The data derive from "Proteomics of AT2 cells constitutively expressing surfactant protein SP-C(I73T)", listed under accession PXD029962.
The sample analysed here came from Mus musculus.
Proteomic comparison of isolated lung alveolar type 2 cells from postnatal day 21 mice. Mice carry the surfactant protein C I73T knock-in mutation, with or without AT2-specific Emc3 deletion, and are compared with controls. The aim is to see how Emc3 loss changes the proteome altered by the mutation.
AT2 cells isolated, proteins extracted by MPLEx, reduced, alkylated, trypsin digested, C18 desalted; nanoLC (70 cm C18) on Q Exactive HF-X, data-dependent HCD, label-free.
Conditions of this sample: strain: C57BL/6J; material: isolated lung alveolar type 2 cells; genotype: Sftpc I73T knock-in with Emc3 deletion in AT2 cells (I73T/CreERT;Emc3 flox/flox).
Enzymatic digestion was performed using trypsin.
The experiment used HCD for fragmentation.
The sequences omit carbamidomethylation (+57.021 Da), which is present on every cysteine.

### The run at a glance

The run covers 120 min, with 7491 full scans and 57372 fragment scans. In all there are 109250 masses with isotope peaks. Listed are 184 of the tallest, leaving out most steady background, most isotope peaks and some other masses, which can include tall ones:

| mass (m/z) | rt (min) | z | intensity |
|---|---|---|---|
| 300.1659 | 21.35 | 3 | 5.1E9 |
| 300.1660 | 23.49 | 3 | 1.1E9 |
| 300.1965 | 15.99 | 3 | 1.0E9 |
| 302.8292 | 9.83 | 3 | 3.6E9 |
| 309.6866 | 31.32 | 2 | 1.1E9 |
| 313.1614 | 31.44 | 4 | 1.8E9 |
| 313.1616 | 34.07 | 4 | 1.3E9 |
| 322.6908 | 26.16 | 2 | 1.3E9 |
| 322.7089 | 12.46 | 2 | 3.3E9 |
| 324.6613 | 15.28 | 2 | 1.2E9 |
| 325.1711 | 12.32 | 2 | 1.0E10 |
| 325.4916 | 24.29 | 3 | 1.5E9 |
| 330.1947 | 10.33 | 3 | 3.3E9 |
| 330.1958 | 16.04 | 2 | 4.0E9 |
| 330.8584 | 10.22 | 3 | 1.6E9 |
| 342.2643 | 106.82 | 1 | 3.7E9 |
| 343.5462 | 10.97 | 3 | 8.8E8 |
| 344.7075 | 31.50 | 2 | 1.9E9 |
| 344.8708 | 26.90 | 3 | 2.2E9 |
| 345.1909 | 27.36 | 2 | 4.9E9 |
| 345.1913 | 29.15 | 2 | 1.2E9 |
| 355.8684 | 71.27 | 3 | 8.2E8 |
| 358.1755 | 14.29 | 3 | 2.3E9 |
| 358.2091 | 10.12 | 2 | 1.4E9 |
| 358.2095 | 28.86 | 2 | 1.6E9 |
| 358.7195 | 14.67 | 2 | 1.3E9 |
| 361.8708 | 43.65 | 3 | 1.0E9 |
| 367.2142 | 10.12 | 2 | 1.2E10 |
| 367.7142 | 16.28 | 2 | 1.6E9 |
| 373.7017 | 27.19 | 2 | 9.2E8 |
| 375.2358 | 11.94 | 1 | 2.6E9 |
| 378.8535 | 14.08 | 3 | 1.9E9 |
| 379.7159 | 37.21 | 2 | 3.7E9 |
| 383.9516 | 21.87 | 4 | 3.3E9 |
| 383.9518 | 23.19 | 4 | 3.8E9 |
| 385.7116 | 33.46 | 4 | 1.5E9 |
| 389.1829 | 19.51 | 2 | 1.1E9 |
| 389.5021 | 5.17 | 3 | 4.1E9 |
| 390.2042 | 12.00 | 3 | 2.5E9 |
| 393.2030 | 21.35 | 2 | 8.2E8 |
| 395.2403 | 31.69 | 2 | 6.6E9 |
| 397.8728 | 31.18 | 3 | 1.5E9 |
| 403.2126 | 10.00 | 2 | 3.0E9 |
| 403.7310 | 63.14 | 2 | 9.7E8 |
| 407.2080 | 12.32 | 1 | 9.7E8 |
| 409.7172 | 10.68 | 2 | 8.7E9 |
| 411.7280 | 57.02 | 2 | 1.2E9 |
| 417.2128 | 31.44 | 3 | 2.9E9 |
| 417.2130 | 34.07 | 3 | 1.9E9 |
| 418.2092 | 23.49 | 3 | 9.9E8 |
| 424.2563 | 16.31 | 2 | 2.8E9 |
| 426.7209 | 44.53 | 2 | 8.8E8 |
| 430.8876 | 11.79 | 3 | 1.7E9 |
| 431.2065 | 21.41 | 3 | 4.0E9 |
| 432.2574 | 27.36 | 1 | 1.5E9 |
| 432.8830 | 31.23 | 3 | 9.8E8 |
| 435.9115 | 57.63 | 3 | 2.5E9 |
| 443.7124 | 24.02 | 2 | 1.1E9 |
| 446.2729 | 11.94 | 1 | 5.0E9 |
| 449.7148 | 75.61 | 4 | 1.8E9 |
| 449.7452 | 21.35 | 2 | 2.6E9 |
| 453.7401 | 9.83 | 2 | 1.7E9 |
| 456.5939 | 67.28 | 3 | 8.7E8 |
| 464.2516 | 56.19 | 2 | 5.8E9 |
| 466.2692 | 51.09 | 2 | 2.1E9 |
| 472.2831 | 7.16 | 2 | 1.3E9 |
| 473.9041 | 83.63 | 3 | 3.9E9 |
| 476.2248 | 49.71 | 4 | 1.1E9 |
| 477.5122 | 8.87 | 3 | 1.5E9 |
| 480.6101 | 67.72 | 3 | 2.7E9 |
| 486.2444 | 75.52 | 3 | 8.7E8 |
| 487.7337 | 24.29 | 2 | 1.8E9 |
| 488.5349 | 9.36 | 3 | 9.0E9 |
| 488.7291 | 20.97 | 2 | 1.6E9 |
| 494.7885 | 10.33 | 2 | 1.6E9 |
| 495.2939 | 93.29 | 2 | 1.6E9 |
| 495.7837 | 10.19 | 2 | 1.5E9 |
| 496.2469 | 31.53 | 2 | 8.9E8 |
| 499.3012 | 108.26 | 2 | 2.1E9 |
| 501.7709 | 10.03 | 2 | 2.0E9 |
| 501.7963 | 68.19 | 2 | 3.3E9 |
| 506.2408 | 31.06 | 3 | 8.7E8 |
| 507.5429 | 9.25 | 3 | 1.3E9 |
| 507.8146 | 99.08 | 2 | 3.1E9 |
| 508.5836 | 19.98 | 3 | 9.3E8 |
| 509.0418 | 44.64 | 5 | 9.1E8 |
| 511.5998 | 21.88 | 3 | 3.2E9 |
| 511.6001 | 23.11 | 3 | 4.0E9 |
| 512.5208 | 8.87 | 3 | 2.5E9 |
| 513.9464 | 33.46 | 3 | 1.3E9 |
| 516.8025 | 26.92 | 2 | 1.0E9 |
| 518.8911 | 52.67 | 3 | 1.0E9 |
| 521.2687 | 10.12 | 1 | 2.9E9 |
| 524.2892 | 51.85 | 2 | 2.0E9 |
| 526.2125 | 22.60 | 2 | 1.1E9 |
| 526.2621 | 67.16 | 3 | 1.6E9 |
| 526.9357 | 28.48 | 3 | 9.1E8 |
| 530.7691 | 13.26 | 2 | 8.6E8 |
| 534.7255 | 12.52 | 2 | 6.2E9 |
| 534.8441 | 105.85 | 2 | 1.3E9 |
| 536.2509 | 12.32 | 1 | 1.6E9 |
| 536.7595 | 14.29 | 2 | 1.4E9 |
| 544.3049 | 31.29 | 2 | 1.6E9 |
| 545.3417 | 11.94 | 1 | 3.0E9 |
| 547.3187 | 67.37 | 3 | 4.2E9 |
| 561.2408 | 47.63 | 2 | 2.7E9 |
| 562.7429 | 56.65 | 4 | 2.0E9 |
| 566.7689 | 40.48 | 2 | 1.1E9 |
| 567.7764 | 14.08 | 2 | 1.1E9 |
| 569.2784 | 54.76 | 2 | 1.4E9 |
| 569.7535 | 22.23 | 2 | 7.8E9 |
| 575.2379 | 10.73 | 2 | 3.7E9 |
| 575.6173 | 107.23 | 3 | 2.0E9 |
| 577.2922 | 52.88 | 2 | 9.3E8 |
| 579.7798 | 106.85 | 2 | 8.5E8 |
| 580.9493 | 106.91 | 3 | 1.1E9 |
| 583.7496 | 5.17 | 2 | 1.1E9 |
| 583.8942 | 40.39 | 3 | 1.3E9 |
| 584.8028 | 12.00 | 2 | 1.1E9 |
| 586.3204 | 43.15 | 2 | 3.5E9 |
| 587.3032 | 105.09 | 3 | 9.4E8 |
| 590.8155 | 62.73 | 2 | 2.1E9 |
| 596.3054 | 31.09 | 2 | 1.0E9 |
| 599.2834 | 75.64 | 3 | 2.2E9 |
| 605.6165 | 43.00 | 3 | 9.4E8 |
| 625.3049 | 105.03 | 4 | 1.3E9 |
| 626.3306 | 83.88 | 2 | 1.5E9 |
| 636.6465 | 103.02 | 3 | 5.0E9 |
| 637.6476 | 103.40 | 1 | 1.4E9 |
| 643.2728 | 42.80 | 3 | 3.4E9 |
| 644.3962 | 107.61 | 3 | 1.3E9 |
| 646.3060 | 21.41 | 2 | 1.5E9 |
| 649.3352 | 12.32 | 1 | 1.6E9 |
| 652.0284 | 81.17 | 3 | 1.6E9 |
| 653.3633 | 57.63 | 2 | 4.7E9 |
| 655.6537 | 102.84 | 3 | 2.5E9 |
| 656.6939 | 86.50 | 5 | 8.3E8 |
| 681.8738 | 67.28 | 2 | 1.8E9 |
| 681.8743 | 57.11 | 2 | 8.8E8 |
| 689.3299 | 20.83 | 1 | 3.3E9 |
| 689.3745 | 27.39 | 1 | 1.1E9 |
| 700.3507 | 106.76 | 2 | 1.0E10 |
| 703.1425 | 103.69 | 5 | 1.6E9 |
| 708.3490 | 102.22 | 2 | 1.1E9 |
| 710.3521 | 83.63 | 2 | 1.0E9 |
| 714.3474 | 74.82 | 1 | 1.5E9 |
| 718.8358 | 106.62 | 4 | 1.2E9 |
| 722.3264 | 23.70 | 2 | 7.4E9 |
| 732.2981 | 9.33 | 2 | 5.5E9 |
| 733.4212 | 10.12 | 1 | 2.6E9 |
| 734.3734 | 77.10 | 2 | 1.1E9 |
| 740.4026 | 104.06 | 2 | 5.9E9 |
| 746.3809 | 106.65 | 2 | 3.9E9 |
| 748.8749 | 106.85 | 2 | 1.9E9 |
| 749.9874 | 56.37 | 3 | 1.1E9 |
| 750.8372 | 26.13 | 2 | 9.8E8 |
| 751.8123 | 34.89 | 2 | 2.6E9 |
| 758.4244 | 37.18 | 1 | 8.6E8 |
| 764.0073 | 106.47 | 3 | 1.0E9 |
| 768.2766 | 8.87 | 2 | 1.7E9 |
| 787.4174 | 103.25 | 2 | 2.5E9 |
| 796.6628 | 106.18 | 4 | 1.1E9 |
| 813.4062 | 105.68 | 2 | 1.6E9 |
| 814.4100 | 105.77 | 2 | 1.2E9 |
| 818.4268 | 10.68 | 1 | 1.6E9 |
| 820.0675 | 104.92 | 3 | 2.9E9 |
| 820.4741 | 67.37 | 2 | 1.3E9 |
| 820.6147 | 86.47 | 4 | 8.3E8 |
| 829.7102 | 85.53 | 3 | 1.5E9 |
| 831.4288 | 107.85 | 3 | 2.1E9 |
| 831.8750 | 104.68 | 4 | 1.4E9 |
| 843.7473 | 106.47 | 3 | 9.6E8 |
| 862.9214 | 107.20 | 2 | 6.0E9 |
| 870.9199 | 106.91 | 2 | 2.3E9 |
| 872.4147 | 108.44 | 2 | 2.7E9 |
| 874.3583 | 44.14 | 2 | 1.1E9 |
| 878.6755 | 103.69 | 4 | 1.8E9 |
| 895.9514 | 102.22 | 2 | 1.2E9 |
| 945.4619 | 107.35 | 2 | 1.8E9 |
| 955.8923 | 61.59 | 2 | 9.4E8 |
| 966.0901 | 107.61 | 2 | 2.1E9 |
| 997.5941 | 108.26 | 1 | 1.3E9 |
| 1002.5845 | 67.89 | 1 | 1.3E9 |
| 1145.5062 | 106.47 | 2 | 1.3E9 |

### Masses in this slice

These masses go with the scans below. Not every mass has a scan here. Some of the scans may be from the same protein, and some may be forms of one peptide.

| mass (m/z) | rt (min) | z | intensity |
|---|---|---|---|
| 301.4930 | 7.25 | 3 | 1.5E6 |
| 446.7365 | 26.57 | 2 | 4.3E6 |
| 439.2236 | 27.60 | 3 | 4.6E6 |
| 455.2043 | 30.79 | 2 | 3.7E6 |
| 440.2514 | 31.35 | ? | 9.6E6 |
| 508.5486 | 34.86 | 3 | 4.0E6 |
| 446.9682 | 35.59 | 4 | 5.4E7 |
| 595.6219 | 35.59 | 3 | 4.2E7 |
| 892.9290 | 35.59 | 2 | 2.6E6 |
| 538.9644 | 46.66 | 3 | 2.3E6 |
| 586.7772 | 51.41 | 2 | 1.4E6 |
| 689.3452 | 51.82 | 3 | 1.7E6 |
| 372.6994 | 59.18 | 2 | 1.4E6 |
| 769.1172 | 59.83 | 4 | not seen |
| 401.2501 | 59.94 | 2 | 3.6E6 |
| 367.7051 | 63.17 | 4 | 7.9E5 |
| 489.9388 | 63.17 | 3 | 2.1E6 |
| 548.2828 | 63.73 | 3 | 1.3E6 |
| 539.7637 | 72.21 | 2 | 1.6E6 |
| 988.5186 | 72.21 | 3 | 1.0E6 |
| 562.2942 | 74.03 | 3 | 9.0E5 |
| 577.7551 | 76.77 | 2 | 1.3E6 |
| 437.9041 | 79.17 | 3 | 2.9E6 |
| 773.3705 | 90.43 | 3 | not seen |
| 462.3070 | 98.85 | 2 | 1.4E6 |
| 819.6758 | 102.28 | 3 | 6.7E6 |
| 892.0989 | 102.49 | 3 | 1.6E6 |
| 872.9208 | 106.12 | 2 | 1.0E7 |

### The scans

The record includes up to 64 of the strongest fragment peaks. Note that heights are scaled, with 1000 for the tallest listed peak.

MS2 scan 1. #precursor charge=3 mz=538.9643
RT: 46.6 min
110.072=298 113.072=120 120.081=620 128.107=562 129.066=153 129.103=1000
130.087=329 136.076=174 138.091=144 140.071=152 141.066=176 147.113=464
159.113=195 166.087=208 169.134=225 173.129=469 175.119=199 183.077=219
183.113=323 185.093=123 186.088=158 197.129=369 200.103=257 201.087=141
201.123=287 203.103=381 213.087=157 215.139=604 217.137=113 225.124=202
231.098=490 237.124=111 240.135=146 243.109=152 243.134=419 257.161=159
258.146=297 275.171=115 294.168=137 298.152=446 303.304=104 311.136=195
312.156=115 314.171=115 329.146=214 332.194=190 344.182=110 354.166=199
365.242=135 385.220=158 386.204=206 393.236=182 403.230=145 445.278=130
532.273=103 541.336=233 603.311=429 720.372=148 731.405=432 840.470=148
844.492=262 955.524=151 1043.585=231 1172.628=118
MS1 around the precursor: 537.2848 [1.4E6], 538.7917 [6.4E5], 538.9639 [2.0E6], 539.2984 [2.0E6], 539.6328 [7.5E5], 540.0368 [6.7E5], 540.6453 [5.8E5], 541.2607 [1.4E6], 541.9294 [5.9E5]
Putative peptide: VTELEAQLKAEQQK (confident, 99%)
Interpreted peaks: y1-H2O (129.103), a2 (173.129), y1 (147.113), y6 (731.405), y5 (603.311), y1-NH3 (130.087), b2-H2O (183.113), y2-NH3 (258.146), b2 (201.123), y7 (844.492), y9 (1043.585), internal-EAQ (329.146), y3-NH3 (386.204), internal-EAQ-H2O (311.136), y2-H2O (257.161), y3-H2O (385.220), y8-NH3 (955.524), y3 (403.230), y2++ (138.091), y10 (1172.628), y2 (275.171), b3-H2O (312.156), internal-LEA (314.171), internal-TEL (344.182), y4 (532.273)

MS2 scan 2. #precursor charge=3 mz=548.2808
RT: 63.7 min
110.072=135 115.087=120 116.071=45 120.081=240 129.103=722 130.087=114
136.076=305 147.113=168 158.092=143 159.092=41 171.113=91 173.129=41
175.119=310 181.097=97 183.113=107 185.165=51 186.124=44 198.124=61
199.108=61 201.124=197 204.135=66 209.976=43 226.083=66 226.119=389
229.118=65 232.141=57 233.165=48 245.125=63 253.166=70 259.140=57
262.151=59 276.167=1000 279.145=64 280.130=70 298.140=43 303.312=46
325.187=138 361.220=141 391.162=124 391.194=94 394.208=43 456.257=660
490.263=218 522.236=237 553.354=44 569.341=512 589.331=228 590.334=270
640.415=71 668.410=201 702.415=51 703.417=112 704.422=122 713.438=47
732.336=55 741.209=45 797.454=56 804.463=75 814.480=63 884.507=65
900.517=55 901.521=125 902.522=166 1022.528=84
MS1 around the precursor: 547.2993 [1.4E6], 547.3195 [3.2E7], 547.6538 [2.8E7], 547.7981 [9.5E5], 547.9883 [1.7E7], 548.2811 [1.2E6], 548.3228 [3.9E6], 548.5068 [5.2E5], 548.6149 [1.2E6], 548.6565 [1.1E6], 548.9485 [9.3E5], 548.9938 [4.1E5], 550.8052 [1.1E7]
Putative peptide: IRADIVEN[-17.0265]QVMDTR (tentative, 40%) or IRADIVENQ[-17.0265]VMDTR (doubtful, 35%)
Interpreted peaks for the leading candidate: y2 (276.167), b4 (456.257), b5 (569.341), y1 (175.119), y4 (522.236), b6 (668.410), y1-NH3 (158.092), y3 (391.194), b9 (1022.528), a6 (640.415), b2-NH3 (253.166), y2-NH3 (259.140), b7 (797.454), y6-NH3 (732.336)

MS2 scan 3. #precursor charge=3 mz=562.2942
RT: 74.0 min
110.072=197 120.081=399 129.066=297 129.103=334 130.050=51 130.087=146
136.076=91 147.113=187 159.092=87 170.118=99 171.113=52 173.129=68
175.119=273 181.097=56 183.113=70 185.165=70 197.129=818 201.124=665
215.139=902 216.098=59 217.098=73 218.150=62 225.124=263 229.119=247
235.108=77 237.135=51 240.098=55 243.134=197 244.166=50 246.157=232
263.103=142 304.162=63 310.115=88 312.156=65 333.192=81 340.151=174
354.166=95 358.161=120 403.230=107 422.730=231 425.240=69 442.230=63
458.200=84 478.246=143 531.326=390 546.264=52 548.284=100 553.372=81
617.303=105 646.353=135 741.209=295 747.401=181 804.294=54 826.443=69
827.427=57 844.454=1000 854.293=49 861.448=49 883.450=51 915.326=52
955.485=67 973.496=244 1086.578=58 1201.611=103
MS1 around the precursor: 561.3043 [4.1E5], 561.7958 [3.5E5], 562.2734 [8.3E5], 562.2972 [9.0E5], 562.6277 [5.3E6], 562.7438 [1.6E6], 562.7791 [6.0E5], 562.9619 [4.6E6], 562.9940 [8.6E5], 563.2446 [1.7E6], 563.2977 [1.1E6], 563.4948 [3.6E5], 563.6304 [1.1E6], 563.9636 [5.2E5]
Putative peptide: LESLQQQLQAANDAR (confident, 98%)
Interpreted peaks: a2 (215.139), y1 (175.119), b2-H2O (225.124), y2 (246.157), b2 (243.134), y6 (617.303), y4-NH3 (458.200), b4-H2O (425.240), b3-H2O (312.156), b7 (827.427), y3++ (181.097), y5 (546.264)

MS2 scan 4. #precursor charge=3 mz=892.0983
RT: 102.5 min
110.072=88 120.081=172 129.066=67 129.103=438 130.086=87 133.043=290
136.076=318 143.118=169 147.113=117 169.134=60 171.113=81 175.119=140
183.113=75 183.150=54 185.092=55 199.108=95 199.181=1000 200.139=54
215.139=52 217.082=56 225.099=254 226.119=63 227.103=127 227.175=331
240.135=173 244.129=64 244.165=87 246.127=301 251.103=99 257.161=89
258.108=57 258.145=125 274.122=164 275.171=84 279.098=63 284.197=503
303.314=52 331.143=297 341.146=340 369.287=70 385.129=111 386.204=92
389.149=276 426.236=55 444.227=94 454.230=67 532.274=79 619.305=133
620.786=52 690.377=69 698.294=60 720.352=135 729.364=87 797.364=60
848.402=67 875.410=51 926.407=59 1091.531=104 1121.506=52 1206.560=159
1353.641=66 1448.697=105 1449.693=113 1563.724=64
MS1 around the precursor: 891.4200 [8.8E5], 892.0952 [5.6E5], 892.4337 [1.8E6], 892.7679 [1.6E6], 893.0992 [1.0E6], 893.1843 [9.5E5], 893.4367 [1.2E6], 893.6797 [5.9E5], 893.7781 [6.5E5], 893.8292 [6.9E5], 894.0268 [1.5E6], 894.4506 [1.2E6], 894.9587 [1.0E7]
Putative peptide: LIGLCIDYYDGGKDGNSLTSEQQK (fairly confident, 90%)
Interpreted peaks: a2 (199.181), b3 (284.197), y1-H2O (129.103), b2 (227.175), Imm-Y (136.076), internal-GLC (331.143), Imm-C(cam) (133.043), internal-CID (389.149), y11 (1206.560), y6 (720.352), y5 (619.305), y2-NH3 (258.145), y1 (147.113), y14 iso1 (1449.693), y14 (1448.697), y10 (1091.531), internal-IGLC (444.227), y3-NH3 (386.204), y2-H2O (257.161), y1-NH3 (130.086), y2 (275.171), y4 (532.274), y15 (1563.724)

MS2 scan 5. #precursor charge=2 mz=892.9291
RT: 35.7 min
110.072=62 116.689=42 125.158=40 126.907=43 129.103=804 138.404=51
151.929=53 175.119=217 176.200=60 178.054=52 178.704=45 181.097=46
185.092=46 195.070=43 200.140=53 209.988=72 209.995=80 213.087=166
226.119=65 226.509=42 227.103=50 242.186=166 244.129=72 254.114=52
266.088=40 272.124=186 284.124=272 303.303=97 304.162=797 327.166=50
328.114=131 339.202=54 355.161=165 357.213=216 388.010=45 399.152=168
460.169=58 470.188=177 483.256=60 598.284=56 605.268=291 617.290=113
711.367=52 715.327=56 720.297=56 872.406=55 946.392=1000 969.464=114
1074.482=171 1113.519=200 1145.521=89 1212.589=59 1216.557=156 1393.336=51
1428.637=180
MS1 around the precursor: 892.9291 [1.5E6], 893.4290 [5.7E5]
Putative peptide: IKDPDAAKPEDWDER (confident, 99%)
Interpreted peaks: y7 (946.392), y2 (304.162), y4 (605.268), internal-PDA (284.124), y1 (175.119), b3 (357.213), y12 (1428.637), y8 (1074.482), internal-DPDA (399.152), internal-DP (213.087), b2 (242.186), internal-PDAA (355.161), y10 (1216.557), internal-DPD (328.114), y9 (1145.521), internal-KD (244.129), internal-PDAAK (483.256), y5 (720.297), b3-H2O (339.202), internal-AK (200.140), b7 (711.367), internal-PE (227.103), internal-DP-CO (185.092)

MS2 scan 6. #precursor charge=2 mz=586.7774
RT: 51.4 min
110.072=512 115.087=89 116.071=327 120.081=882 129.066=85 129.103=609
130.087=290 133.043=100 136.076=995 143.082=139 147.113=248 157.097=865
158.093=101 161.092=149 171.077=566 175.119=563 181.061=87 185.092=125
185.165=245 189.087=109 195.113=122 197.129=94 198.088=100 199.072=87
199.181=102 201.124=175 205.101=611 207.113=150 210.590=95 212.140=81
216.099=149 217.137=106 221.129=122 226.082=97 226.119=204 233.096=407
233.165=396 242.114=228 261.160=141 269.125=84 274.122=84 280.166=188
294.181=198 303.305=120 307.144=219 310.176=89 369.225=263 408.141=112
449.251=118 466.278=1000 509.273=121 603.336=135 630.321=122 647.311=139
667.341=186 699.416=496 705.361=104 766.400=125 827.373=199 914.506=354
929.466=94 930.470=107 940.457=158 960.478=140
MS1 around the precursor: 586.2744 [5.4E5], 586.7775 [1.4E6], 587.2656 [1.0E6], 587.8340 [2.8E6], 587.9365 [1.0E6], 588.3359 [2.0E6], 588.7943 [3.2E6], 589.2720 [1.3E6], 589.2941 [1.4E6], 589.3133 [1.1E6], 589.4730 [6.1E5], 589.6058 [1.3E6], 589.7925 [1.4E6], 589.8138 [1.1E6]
Putative peptide: TMLCSASQFK (confident, 99%)
Interpreted peaks: Imm-F (120.081), a2 (205.101), y1-H2O (129.103), b2 (233.096), y1-NH3 (130.087), y1 (147.113), y7 (827.373), y2 (294.181), y6 (667.341), y8 (940.457), y4 (509.273), Imm-C(cam) (133.043)

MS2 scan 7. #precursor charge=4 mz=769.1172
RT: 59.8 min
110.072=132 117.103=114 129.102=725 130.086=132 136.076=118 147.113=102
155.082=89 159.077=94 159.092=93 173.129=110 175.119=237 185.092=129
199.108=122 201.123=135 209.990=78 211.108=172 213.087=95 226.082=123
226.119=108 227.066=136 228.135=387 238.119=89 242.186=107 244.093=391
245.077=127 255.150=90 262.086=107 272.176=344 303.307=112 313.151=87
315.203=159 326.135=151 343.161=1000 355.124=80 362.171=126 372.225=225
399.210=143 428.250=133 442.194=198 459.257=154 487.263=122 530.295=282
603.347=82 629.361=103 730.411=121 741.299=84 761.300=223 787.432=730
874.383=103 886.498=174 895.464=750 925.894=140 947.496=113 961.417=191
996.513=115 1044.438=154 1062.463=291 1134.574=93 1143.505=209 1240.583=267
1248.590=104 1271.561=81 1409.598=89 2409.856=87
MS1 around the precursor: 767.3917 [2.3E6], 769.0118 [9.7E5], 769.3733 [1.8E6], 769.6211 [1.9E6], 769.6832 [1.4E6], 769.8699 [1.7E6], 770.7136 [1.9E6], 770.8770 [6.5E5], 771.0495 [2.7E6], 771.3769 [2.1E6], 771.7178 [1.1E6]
Putative peptide: GTGGNQREDEVQAGDTTVEDQVGTVASGPAK (fairly confident, 90%)
Interpreted peaks: internal-DQV (343.161), y9 (787.432), y1-H2O (129.102), internal-AGD (244.093), y6 (530.295), y4 (372.225), b11 (1143.505), y10 (886.498), y3 (315.203), b10 (1044.438), y5 (459.257), internal-NQR (399.210), y2-NH3 (201.123), y1-NH3 (130.086), y8 (730.411), internal-GPA (226.119), y7 (629.361), y1 (147.113), b2 (159.077), internal-ASGP (313.151), b12 (1271.561)

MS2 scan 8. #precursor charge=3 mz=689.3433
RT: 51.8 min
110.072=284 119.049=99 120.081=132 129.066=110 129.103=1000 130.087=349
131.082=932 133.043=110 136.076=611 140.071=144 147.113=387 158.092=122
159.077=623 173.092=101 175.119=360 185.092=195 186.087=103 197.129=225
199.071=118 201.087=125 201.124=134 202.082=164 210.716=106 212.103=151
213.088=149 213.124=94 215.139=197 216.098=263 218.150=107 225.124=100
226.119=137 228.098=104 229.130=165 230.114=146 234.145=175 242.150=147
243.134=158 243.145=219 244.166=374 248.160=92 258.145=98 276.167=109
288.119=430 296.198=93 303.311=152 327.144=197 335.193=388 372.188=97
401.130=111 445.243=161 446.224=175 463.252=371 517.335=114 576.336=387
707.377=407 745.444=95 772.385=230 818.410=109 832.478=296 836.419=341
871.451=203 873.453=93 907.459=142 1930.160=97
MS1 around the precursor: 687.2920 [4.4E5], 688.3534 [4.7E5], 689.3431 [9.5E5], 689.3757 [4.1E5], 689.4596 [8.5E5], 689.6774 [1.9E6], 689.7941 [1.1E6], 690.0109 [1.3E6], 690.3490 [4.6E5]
Putative peptide: SAELNKEVSSNAEMIQTSK (confident, 99%)
Interpreted peaks: y1-H2O (129.103), a2 (131.082), b2 (159.077), b3 (288.119), y6 (707.377), y3 (335.193), y1 (147.113), y5 (576.336), y4 (463.252), y1-NH3 (130.087), y7 (836.419), b7 (772.385), internal-NK (243.145), b8 (871.451), internal-EL-CO (215.139), y4-NH3 (446.224), y2 (234.145), internal-SN (202.082), y4-H2O (445.243), internal-EL (243.134), internal-QT-H2O (212.103), internal-IQ (242.150), internal-QT (230.114), y8 (907.459), internal-AE (201.087), internal-NA-CO (158.092), y7-H2O (818.410), internal-NA (186.087), internal-AE-CO (173.092), internal-EL-H2O (225.124), internal-KE (258.145), internal-NKE (372.188)

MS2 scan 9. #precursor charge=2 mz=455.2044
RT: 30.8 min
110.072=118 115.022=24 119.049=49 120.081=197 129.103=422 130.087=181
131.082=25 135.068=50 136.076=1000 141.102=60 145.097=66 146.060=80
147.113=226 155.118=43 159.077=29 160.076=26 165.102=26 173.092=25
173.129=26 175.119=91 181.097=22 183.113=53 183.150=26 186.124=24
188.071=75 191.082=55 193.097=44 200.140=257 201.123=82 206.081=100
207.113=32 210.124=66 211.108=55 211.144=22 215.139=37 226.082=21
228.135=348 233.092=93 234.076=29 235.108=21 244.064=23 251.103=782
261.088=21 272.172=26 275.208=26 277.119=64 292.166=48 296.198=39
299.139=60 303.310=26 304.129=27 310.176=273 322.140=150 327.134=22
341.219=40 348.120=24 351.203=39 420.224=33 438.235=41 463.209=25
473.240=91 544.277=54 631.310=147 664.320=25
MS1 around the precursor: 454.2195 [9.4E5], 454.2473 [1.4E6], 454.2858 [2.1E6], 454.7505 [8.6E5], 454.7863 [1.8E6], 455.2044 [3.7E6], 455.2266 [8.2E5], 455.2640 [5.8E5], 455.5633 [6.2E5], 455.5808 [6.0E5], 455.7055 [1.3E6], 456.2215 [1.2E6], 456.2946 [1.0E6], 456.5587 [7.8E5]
Putative peptide: DYSAYYK (confident, 99%)
Interpreted peaks: Imm-Y (136.076), a2 (251.103), y1-H2O (129.103), y2 (310.176), y1 (147.113), y1-NH3 (130.087), internal-YSA (322.140), y5 (631.310), y3 (473.240), internal-YY-CO (299.139), y4 (544.277), y2-H2O (292.166), internal-AY-CO (207.113), internal-SA (159.077), internal-YSA-H2O (304.129), internal-SA-CO (131.082), b3-H2O (348.120), internal-YY (327.134), internal-AY (235.108), b2-H2O (261.088)

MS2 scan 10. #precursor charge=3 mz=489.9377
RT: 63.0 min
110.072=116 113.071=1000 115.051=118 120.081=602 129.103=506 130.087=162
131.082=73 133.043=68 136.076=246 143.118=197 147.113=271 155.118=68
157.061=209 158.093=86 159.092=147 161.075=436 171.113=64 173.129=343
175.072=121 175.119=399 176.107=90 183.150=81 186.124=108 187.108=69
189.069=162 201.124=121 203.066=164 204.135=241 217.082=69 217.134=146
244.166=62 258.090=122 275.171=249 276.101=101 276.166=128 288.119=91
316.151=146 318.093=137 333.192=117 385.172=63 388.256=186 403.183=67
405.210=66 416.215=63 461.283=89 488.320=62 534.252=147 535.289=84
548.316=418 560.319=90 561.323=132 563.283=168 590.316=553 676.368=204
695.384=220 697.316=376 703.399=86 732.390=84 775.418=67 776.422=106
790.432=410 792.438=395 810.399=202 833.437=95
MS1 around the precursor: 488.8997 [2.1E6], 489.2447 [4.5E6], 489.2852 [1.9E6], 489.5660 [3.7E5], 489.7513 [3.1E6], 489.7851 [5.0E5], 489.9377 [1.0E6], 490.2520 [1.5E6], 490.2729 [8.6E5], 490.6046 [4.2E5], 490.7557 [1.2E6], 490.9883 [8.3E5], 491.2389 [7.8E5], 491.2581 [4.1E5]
Putative peptide: KSEAFLPFSTGKR (confident, 99%)
Interpreted peaks: Imm-F (120.081), y5 (548.316), y1 (175.119), y7 (792.438), y6 (695.384), b6 (676.368), b5 (563.283), internal-SEA (288.119), y4 (461.283), y1-NH3 (158.093), a5 (535.289), y7-NH3 (775.418), b4 (416.215)
Probably co-isolated: GMSISDLAGK, 2+, precursor 489.75. Ions: y1 (147.113), b2 (189.069), y2 (204.135), y3 (275.171), b3 (276.101), y4 (388.256), y6 (590.316), y7 (703.399), y8 (790.432)

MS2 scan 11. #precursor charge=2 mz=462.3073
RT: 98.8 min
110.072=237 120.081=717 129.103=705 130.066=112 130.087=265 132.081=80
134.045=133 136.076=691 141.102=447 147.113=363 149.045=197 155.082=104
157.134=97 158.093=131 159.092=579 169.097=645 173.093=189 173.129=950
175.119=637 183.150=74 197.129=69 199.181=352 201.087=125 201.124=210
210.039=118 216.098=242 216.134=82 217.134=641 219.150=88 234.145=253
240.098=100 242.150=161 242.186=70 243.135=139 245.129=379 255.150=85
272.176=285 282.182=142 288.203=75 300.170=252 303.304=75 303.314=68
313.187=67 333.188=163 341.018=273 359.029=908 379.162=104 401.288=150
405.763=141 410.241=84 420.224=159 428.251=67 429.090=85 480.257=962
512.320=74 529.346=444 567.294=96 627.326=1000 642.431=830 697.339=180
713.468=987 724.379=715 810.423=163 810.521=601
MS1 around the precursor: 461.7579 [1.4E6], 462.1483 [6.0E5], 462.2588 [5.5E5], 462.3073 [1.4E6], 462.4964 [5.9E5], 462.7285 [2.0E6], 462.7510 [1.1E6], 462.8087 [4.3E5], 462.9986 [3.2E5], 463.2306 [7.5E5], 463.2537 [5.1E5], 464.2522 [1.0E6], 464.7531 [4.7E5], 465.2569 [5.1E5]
Putative peptide: IPALQILR (confident, 99%)
Interpreted peaks: y6 (713.468), y5 (642.431), y1 (175.119), y7 (810.521), y4 (529.346), y3 (401.288), b3 (282.182), y7++ (405.763), y1-NH3 (158.093), internal-PALQ (410.241), y2 (288.203), a2 (183.150), y4-NH3 (512.320), internal-ALQ (313.187)

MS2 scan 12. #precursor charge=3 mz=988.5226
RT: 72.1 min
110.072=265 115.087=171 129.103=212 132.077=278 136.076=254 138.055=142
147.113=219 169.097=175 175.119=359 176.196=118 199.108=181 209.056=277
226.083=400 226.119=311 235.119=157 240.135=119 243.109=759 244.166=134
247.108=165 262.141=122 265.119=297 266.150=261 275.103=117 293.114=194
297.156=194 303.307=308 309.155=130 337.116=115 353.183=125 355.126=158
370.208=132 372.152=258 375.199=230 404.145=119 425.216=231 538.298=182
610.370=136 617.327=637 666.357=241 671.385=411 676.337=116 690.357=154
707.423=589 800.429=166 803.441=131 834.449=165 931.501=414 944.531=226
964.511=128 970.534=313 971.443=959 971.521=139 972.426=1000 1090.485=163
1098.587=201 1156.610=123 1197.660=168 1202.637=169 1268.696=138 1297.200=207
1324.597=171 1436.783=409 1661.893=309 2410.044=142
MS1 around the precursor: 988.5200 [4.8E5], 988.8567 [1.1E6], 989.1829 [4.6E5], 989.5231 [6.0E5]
Putative peptide: NQEPPAPAQQLQPQPAAVQGLEPARAEK (fairly confident, 90%)
Interpreted peaks: b2 (243.109), y6 (671.385), y14 (1436.783), b2-NH3 (226.083), y9 (970.534), y16 (1661.893), internal-PPA (266.150), b3 (372.152), internal-PAQQLQ (666.357), internal-PAQQ (425.216), y1 (147.113), y1-H2O (129.103), y10 (1098.587), internal-PAQ (297.156), internal-PAQQL (538.298), y11 (1197.660), y7 (800.429), b3-NH3 (355.126), y12 (1268.696), internal-QQL (370.208), internal-APA (240.135)

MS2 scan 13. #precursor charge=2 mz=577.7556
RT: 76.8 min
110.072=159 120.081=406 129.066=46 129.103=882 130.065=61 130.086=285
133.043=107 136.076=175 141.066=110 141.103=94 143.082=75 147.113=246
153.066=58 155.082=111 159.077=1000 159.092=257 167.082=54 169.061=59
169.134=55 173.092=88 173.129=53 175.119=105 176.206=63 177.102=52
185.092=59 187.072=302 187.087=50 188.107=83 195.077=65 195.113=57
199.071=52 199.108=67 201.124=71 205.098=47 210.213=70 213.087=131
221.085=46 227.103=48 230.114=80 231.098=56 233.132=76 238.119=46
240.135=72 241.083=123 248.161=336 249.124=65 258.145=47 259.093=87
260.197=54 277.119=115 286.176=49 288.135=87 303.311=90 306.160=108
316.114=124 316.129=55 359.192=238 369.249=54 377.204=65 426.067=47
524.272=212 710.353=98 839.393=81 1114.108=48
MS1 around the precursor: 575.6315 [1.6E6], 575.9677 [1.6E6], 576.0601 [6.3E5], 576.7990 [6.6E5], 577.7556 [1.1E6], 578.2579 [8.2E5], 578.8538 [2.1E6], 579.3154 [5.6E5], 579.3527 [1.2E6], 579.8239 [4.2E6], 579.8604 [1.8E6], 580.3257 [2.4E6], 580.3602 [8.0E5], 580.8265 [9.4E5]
Putative peptide: DAEEWFQ[+0.9840]TK (confident, 99%)
Interpreted peaks: a2 (159.077), y1-H2O (129.103), Imm-F (120.081), y2 (248.161), b2 (187.072), y1-NH3 (130.086), Imm-W (159.092), y1 (147.113), y3-H2O (359.192), y4 (524.272), internal-Q[+0.9840]T-H2O (213.087), b3 (316.114), internal-EE-H2O (241.083), internal-FQ[+0.9840] (277.119), y5 (710.353), internal-EE (259.093), internal-EW-CO (288.135), y6 (839.393), y3 (377.204), internal-FQ[+0.9840]-CO (249.124), b2-H2O (169.061), internal-Q[+0.9840]T (231.098), internal-EW (316.129)

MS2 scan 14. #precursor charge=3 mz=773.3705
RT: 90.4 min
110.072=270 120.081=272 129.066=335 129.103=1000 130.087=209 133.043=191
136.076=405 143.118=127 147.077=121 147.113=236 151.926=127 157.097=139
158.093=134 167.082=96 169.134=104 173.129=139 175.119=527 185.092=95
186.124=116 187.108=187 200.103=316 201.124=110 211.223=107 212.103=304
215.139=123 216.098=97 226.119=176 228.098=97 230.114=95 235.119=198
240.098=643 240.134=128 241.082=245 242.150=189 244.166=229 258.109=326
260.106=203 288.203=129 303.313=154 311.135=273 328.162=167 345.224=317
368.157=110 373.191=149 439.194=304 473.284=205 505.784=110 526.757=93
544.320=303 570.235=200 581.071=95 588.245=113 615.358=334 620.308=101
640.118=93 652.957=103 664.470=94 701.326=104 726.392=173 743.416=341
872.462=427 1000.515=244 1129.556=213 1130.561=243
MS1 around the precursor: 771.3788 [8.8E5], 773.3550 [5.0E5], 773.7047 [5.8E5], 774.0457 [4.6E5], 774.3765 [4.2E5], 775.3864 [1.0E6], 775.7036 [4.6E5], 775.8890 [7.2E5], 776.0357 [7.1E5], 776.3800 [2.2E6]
Putative peptide: EQAQMLQTMQEQEQAAQGLR (confident, 99%)
Interpreted peaks: b2-H2O (240.098), y1 (175.119), y8 (872.462), y7 (743.416), y6 (615.358), b2 (258.109), y3 (345.224), internal-QA (200.103), b4-H2O (439.194), y5 (544.320), b3-H2O (311.135), b2-NH3 (241.082), y9 (1000.515), y10 iso1 (1130.561), y10 (1129.556), y4 (473.284), internal-QM (260.106), b5-H2O (570.235), internal-LQ (242.150), y7-NH3 (726.392), internal-QAQ (328.162), internal-QML (373.191), y1-NH3 (158.093), y2 (288.203), b5 (588.245), b6 (701.326), y11-H2O++ (620.308), a2 (230.114)

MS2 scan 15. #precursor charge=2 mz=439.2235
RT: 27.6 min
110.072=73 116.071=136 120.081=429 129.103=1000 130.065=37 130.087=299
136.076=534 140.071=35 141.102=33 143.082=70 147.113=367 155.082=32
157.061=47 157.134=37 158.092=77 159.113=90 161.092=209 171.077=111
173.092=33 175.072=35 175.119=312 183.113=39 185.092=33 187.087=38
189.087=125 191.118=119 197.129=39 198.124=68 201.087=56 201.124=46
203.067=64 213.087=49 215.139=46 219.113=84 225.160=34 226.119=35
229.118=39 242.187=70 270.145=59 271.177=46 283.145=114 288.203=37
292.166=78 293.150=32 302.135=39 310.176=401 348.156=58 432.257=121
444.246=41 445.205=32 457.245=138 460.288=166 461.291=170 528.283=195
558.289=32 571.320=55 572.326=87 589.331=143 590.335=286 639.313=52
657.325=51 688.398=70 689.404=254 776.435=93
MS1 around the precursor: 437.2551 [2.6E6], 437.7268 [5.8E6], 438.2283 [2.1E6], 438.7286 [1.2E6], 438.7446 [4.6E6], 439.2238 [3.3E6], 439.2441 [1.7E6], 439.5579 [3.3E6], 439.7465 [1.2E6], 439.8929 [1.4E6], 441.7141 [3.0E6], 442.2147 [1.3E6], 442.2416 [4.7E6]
Putative peptide: WACTALR (fairly confident, 90%)
Interpreted peaks: y1 (175.119), y4 (460.288), y1-NH3 (158.092), y2-NH3 (271.177), y2 (288.203)
Probably co-isolated: LKSDNTEAFYK, 3+, precursor 439.22. Ions: y1 (147.113), b2 (242.187), y2 (310.176), b4 (444.246), y3 (457.245), y4 (528.283), b5 (558.289), y5 (657.325)

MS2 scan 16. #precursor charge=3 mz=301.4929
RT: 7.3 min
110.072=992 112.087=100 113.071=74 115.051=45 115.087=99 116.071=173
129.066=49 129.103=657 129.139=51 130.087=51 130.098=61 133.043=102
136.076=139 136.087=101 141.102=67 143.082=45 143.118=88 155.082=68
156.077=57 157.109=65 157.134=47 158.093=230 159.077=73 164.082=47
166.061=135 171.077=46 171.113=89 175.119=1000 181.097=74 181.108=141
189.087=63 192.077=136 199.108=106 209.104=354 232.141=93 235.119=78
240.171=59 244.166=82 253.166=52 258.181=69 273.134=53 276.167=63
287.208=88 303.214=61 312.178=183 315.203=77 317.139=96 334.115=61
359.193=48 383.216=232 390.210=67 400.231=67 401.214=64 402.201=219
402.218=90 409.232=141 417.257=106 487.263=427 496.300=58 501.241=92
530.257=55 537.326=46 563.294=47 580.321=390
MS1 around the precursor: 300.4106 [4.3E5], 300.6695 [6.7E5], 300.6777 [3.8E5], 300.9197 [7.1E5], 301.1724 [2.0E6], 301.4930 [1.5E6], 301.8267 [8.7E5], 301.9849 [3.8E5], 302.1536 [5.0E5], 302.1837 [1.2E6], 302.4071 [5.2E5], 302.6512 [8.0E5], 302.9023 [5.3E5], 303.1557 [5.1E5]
Putative peptide: VCRPGTGR (confident, 99%)
Interpreted peaks: y1 (175.119), y5 (487.263), y1-NH3 (158.093), y7++ (402.201), Imm-C(cam) (133.043), Imm-R-NH3 (112.087), y2 (232.141), y4 (390.210), y1-H2O (157.109)

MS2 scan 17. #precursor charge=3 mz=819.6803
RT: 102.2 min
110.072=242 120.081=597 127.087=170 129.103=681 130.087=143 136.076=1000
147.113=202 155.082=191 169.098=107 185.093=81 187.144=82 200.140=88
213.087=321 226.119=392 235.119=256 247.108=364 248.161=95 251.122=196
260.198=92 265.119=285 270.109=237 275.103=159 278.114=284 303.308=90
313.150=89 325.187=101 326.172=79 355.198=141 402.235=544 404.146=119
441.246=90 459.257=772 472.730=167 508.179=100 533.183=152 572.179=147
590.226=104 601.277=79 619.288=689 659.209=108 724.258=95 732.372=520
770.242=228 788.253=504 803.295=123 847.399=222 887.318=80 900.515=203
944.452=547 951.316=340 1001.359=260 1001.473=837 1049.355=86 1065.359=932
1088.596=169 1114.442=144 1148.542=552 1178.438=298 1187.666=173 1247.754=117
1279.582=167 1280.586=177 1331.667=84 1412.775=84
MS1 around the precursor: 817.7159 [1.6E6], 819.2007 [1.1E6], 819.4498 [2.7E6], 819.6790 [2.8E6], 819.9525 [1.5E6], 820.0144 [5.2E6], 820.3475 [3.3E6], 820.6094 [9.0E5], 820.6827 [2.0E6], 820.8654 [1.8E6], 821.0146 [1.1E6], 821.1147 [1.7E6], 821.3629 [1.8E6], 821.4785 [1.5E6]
Putative peptide: DM[+15.9949]HGDSEYNIMFGPDICGPGTK (confident, 99%)
Interpreted peaks: Imm-Y (136.076), b9 (1065.359), y10 (1001.473), y5 (459.257), y6 (619.288), y1-H2O (129.103), Imm-F (120.081), y11 (1148.542), y9 (944.452), y4 (402.235), y7 (732.372), b7 (788.253), b8 (951.316), internal-PD (213.087), b10 (1178.438), internal-YN (278.114), b9-CH4SO (1001.359), Imm-H (110.072), internal-GPD (270.109), b7-H2O (770.242), y8 (847.399), y1 (147.113), internal-GP (155.082), y12 iso1 (1280.586), internal-GP-CO (127.087), y9++ (472.730), y12 (1279.582), b9++ (533.183), b5 (572.179), b10-CH4SO (1114.442), y1-NH3 (130.087), b6 (659.209), b5-CH4SO (508.179), b7-CH4SO (724.258), y2 (248.161), y5-H2O (441.246), internal-GPGT (313.150), internal-PD-CO (185.093), b8-CH4SO (887.318), y6-H2O (601.277), internal-PDI (326.172)

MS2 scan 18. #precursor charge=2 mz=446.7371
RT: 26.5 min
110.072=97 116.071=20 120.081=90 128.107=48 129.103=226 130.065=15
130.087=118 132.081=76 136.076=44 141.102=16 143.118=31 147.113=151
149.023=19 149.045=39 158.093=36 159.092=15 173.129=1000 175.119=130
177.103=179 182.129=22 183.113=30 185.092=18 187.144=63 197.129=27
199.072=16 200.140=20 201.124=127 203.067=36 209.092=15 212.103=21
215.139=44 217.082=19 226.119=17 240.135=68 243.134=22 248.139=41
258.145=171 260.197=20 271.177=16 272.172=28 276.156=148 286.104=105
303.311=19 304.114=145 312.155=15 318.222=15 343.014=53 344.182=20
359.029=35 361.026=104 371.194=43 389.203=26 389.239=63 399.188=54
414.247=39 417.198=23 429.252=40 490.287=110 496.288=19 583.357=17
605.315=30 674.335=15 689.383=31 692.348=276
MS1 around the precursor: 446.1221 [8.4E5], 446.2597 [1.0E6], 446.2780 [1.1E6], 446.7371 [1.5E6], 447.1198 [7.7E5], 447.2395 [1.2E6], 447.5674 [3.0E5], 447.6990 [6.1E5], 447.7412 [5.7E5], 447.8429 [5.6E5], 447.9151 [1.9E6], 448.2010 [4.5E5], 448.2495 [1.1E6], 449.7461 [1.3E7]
Putative peptide: SLSDTIEK (confident, 98%)
Interpreted peaks: a2 (173.129), y6 (692.348), y1-H2O (129.103), y2-H2O (258.145), y1 (147.113), y2 (276.156), internal-SDT (304.114), b2 (201.124), y1-NH3 (130.087), y4 (490.287), internal-SDT-H2O (286.104), internal-TI-CO (187.144), y3 (389.239), internal-TI (215.139), internal-SD (203.067), y5 (605.315), b2-H2O (183.113), internal-TI-H2O (197.129), internal-LSDT (417.198), internal-IE (243.134), internal-TIE (344.182), internal-DT (217.082), internal-DT-H2O (199.072), y6-H2O (674.335)

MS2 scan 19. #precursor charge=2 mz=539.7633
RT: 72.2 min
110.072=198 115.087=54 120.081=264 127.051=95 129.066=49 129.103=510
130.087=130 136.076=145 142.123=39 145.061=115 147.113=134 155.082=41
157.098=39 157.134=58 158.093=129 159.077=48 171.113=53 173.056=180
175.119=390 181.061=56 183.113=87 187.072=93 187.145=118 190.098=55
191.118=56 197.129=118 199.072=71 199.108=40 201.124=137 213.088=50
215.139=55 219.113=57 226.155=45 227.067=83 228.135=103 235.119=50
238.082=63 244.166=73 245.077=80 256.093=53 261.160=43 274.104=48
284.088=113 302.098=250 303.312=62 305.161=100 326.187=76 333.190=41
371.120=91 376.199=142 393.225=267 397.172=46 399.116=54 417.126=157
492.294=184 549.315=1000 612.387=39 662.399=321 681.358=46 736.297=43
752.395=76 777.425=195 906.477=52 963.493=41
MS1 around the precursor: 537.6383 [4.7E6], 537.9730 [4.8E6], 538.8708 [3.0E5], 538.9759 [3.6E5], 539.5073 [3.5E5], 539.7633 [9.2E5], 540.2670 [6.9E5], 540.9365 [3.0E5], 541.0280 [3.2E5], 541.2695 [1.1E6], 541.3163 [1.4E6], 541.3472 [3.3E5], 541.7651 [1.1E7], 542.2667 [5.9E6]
Putative peptide: N[+0.9840]GEDLGVAFR (confident, 99%)
Interpreted peaks: y5 (549.315), internal-GV-CO (129.103), y1 (175.119), y6 (662.399), y3 (393.225), Imm-F (120.081), b3 (302.098), y7 (777.425), y4 (492.294), b2 (173.056), b4 (417.126), y3-NH3 (376.199), y1-NH3 (158.093), a2 (145.061), b3-H2O (284.088), internal-GVA (228.135), y2-NH3 (305.161), internal-GE (187.072), internal-ED-H2O (227.067), internal-ED (245.077), internal-AF (219.113), internal-AF-CO (191.118), b4-H2O (399.116), internal-LG (171.113), y8 (906.477), internal-GE-CO (159.077), a3 (274.104), y9 (963.493), internal-GV (157.098)

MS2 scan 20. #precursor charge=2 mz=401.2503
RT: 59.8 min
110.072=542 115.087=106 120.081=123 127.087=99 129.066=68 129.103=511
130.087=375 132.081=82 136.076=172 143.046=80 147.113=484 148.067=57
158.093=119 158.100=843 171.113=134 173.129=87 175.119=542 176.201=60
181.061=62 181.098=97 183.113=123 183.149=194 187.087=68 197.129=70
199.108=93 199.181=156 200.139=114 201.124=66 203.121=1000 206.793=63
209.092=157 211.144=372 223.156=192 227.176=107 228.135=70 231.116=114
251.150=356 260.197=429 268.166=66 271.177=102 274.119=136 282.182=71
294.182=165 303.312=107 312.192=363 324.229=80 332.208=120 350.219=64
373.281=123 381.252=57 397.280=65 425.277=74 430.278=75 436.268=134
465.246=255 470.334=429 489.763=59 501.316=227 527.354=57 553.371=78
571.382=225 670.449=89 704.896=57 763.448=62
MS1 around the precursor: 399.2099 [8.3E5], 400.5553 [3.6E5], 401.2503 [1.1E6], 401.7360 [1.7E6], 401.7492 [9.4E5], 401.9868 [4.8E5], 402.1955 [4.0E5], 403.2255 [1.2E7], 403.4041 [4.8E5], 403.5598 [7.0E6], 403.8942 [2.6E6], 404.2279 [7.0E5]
Putative peptide: MVTPLIK (confident, 99%)
Interpreted peaks: a2 (203.121), y1-H2O (129.103), y1 (147.113), y2 (260.197), y4 (470.334), y1-NH3 (130.087), internal-TPL (312.192), y5 (571.382), internal-TPL-H2O (294.182), y3 (373.281), b2 (231.116), y6 (670.449), internal-PLI (324.229), y5-H2O (553.371), internal-TPLI (425.277)

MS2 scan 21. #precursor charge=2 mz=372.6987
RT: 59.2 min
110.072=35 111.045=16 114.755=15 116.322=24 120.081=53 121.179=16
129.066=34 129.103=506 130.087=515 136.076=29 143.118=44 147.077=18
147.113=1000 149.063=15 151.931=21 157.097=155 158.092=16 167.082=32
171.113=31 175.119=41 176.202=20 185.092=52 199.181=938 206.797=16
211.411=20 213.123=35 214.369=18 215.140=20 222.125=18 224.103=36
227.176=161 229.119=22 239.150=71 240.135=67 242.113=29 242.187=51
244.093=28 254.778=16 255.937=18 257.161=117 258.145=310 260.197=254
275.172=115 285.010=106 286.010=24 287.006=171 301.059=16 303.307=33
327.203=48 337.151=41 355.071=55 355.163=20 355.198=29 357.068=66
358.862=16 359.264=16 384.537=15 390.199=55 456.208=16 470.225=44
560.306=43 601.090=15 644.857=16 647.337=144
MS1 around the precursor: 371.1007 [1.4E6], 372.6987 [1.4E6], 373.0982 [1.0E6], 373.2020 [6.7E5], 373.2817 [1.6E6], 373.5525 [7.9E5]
Putative peptide: PSGLDQK (confident, 99%)
Interpreted peaks: y1 (147.113), y1-NH3 (130.087), y1-H2O (129.103), y2-NH3 (258.145), a2 (157.097), y6 (647.337), y2-H2O (257.161), y2 (275.172), y3 (390.199), b2 (185.092), a4 (327.203), internal-GL-CO (143.118), b5 (470.225), y5 (560.306), b3-H2O (224.103), b2-H2O (167.082), internal-GL (171.113), b3 (242.113), b4 (355.198), internal-DQ (244.093), internal-LD (229.119)

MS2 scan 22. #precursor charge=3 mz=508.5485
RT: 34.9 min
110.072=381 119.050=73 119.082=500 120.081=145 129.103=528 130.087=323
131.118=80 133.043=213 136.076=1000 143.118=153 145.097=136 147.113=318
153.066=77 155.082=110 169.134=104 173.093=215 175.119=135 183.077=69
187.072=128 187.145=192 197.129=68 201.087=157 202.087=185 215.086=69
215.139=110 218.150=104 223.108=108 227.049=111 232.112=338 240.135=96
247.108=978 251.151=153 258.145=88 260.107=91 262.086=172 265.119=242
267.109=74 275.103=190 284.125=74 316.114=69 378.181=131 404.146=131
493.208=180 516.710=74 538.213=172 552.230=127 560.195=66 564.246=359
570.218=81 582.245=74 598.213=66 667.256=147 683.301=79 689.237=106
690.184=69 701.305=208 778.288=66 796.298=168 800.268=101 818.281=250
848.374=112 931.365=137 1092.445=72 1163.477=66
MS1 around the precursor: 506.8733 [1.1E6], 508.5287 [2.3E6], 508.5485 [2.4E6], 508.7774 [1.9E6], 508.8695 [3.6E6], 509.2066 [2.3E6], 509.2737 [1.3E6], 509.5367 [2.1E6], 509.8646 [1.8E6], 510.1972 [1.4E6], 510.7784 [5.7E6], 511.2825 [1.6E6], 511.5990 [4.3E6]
Putative peptide: TCVADEFHAGCEK (leaning, 75%)
Interpreted peaks: y4++ (247.108), y1-H2O (129.103), Imm-H (110.072), y5 (564.246), y1-NH3 (130.087), y1 (147.113), Imm-C(cam) (133.043), y6 (701.305), y4 (493.208), y9-NH3++ (538.213), b2 (262.086), Imm-F (120.081), y7 (848.374), y2-H2O (258.145), y6-H2O (683.301), y10++ (582.245), y9 (1092.445), internal-ADE (316.114), y10 (1163.477)

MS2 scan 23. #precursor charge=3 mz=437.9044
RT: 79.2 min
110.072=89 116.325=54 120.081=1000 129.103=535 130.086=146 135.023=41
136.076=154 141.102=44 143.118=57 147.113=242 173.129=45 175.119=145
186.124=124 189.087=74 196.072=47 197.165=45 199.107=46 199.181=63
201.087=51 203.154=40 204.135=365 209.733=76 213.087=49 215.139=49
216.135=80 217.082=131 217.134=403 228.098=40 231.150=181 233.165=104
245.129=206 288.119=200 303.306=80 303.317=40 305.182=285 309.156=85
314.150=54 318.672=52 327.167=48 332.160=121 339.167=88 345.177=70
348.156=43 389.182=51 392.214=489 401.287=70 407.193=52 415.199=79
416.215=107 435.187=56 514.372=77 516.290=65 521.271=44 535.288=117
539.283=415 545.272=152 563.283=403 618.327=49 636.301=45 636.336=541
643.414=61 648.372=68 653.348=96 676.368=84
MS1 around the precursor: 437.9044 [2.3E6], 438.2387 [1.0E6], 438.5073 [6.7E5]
Compared with scan 10, this peptide measures about 156.10 Da lighter. The peaks in common include that scan's b4, b5 and b6. Shifted by that mass: scan 10's y4 to 305.182 (y3 here), y5 to 392.214 (y4 here), y6 to 539.283 (y5 here), y7 to 636.336 (y6 here).
Putative peptide: KSEAFLPFSTGK (confident, 99%)
Interpreted peaks: Imm-F (120.081), y6 (636.336), y1-H2O (129.103), y4 (392.214), y5 (539.283), internal-PF-CO (217.134), b5 (563.283), y2 (204.135), y3 (305.182), y1 (147.113), internal-PF (245.129), internal-SEA (288.119), b5-H2O (545.272), y1-NH3 (130.086), internal-SE (217.082), y2-H2O (186.124), internal-PFS (332.160), a5 (535.288), b4 (416.215), b6 (676.368), b2 (216.135), internal-ST (189.087), b3 (345.177), a6 (648.372), internal-SEAF (435.187), internal-PFS-H2O (314.150), y6++ (318.672), internal-EA (201.087), y6-H2O (618.327), b3-H2O (327.167), b2-NH3 (199.107), y5-H2O (521.271), internal-EAF (348.156)

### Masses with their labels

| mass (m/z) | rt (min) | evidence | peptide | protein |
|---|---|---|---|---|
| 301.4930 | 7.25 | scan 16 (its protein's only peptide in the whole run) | VCRPGTGR | Thumpd3 (rests on one peptide) |
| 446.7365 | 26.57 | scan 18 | SLSDTIEK | Dctn1 |
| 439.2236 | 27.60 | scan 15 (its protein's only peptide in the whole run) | WACTALR | Cep57 (rests on one peptide) |
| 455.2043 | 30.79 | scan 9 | DYSAYYK | Krt13 (or a close relative), a contaminant |
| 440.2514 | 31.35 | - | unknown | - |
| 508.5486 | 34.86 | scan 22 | TCVADEFHAGCEK (uncertain) | - |
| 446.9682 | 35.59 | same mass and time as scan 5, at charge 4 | IKDPDAAKPEDWDER | Calr |
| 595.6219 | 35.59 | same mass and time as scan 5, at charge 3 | IKDPDAAKPEDWDER | Calr |
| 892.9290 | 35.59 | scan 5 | IKDPDAAKPEDWDER | Calr |
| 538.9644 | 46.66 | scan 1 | VTELEAQLKAEQQK | Numa1 |
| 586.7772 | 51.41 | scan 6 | TMLCSASQFK | Cwf19l1 |
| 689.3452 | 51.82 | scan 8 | SAELNKEVSSNAEMIQTSK | Krt13 (or a close relative), a contaminant |
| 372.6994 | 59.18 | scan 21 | PSGLDQK | Calr |
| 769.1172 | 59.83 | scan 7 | GTGGNQREDEVQAGDTTVEDQVGTVASGPAK | Lrrfip1 |
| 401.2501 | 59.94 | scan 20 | MVTPLIK | Pgs1 |
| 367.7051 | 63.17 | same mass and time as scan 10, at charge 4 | KSEAFLPFSTGKR | Cyp2b13 |
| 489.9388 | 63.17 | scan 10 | KSEAFLPFSTGKR | Cyp2b13 |
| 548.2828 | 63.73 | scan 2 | IRADIVEN[-17.0265]QVMDTR (only a guess) | Gstm1, if the peptide is right |
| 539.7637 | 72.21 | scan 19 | N[+0.9840]GEDLGVAFR | Hnrnpul2 |
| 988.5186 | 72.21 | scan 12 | NQEPPAPAQQLQPQPAAVQGLEPARAEK | Tmem165 |
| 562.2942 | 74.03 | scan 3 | LESLQQQLQAANDAR | Numa1 |
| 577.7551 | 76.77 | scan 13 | DAEEWFQ[+0.9840]TK | Krt13 (or a close relative), a contaminant |
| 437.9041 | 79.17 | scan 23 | KSEAFLPFSTGK | Cyp2b13 |
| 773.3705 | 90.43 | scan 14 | EQAQMLQTMQEQEQAAQGLR | Numa1 |
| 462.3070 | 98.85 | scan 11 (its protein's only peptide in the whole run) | IPALQILR | Ptcd3 (rests on one peptide) |
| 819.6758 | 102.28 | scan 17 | DM[+15.9949]HGDSEYNIMFGPDICGPGTK | Calr |
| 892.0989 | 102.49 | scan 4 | LIGLCIDYYDGGKDGNSLTSEQQK | Lpcat3 |
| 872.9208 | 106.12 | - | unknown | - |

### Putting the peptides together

- Scans 1, 3 and 14: 3 peptides of Nuclear mitotic apparatus protein 1 (Numa1, E9Q7G0). These scans cover residues 525-544, 611-625 and 667-680 of its 2094 residues.
- Scans 5, 17 and 21: 3 peptides of Calreticulin (Calr, P14211). These scans cover residues 114-142 and 208-222 of its 416 residues.
- Scans 8, 9 and 13: 3 peptides of Keratin, type I cytoskeletal 13 (Krt13, P08730), a common contaminant. These scans cover residues 143-149 and 283-310 of its 437 residues.
- Scans 10 and 23: 2 peptides of Cytochrome P450 (Cyp2b13, A6H6J2). These scans cover residues 422-434 of its 491 residues.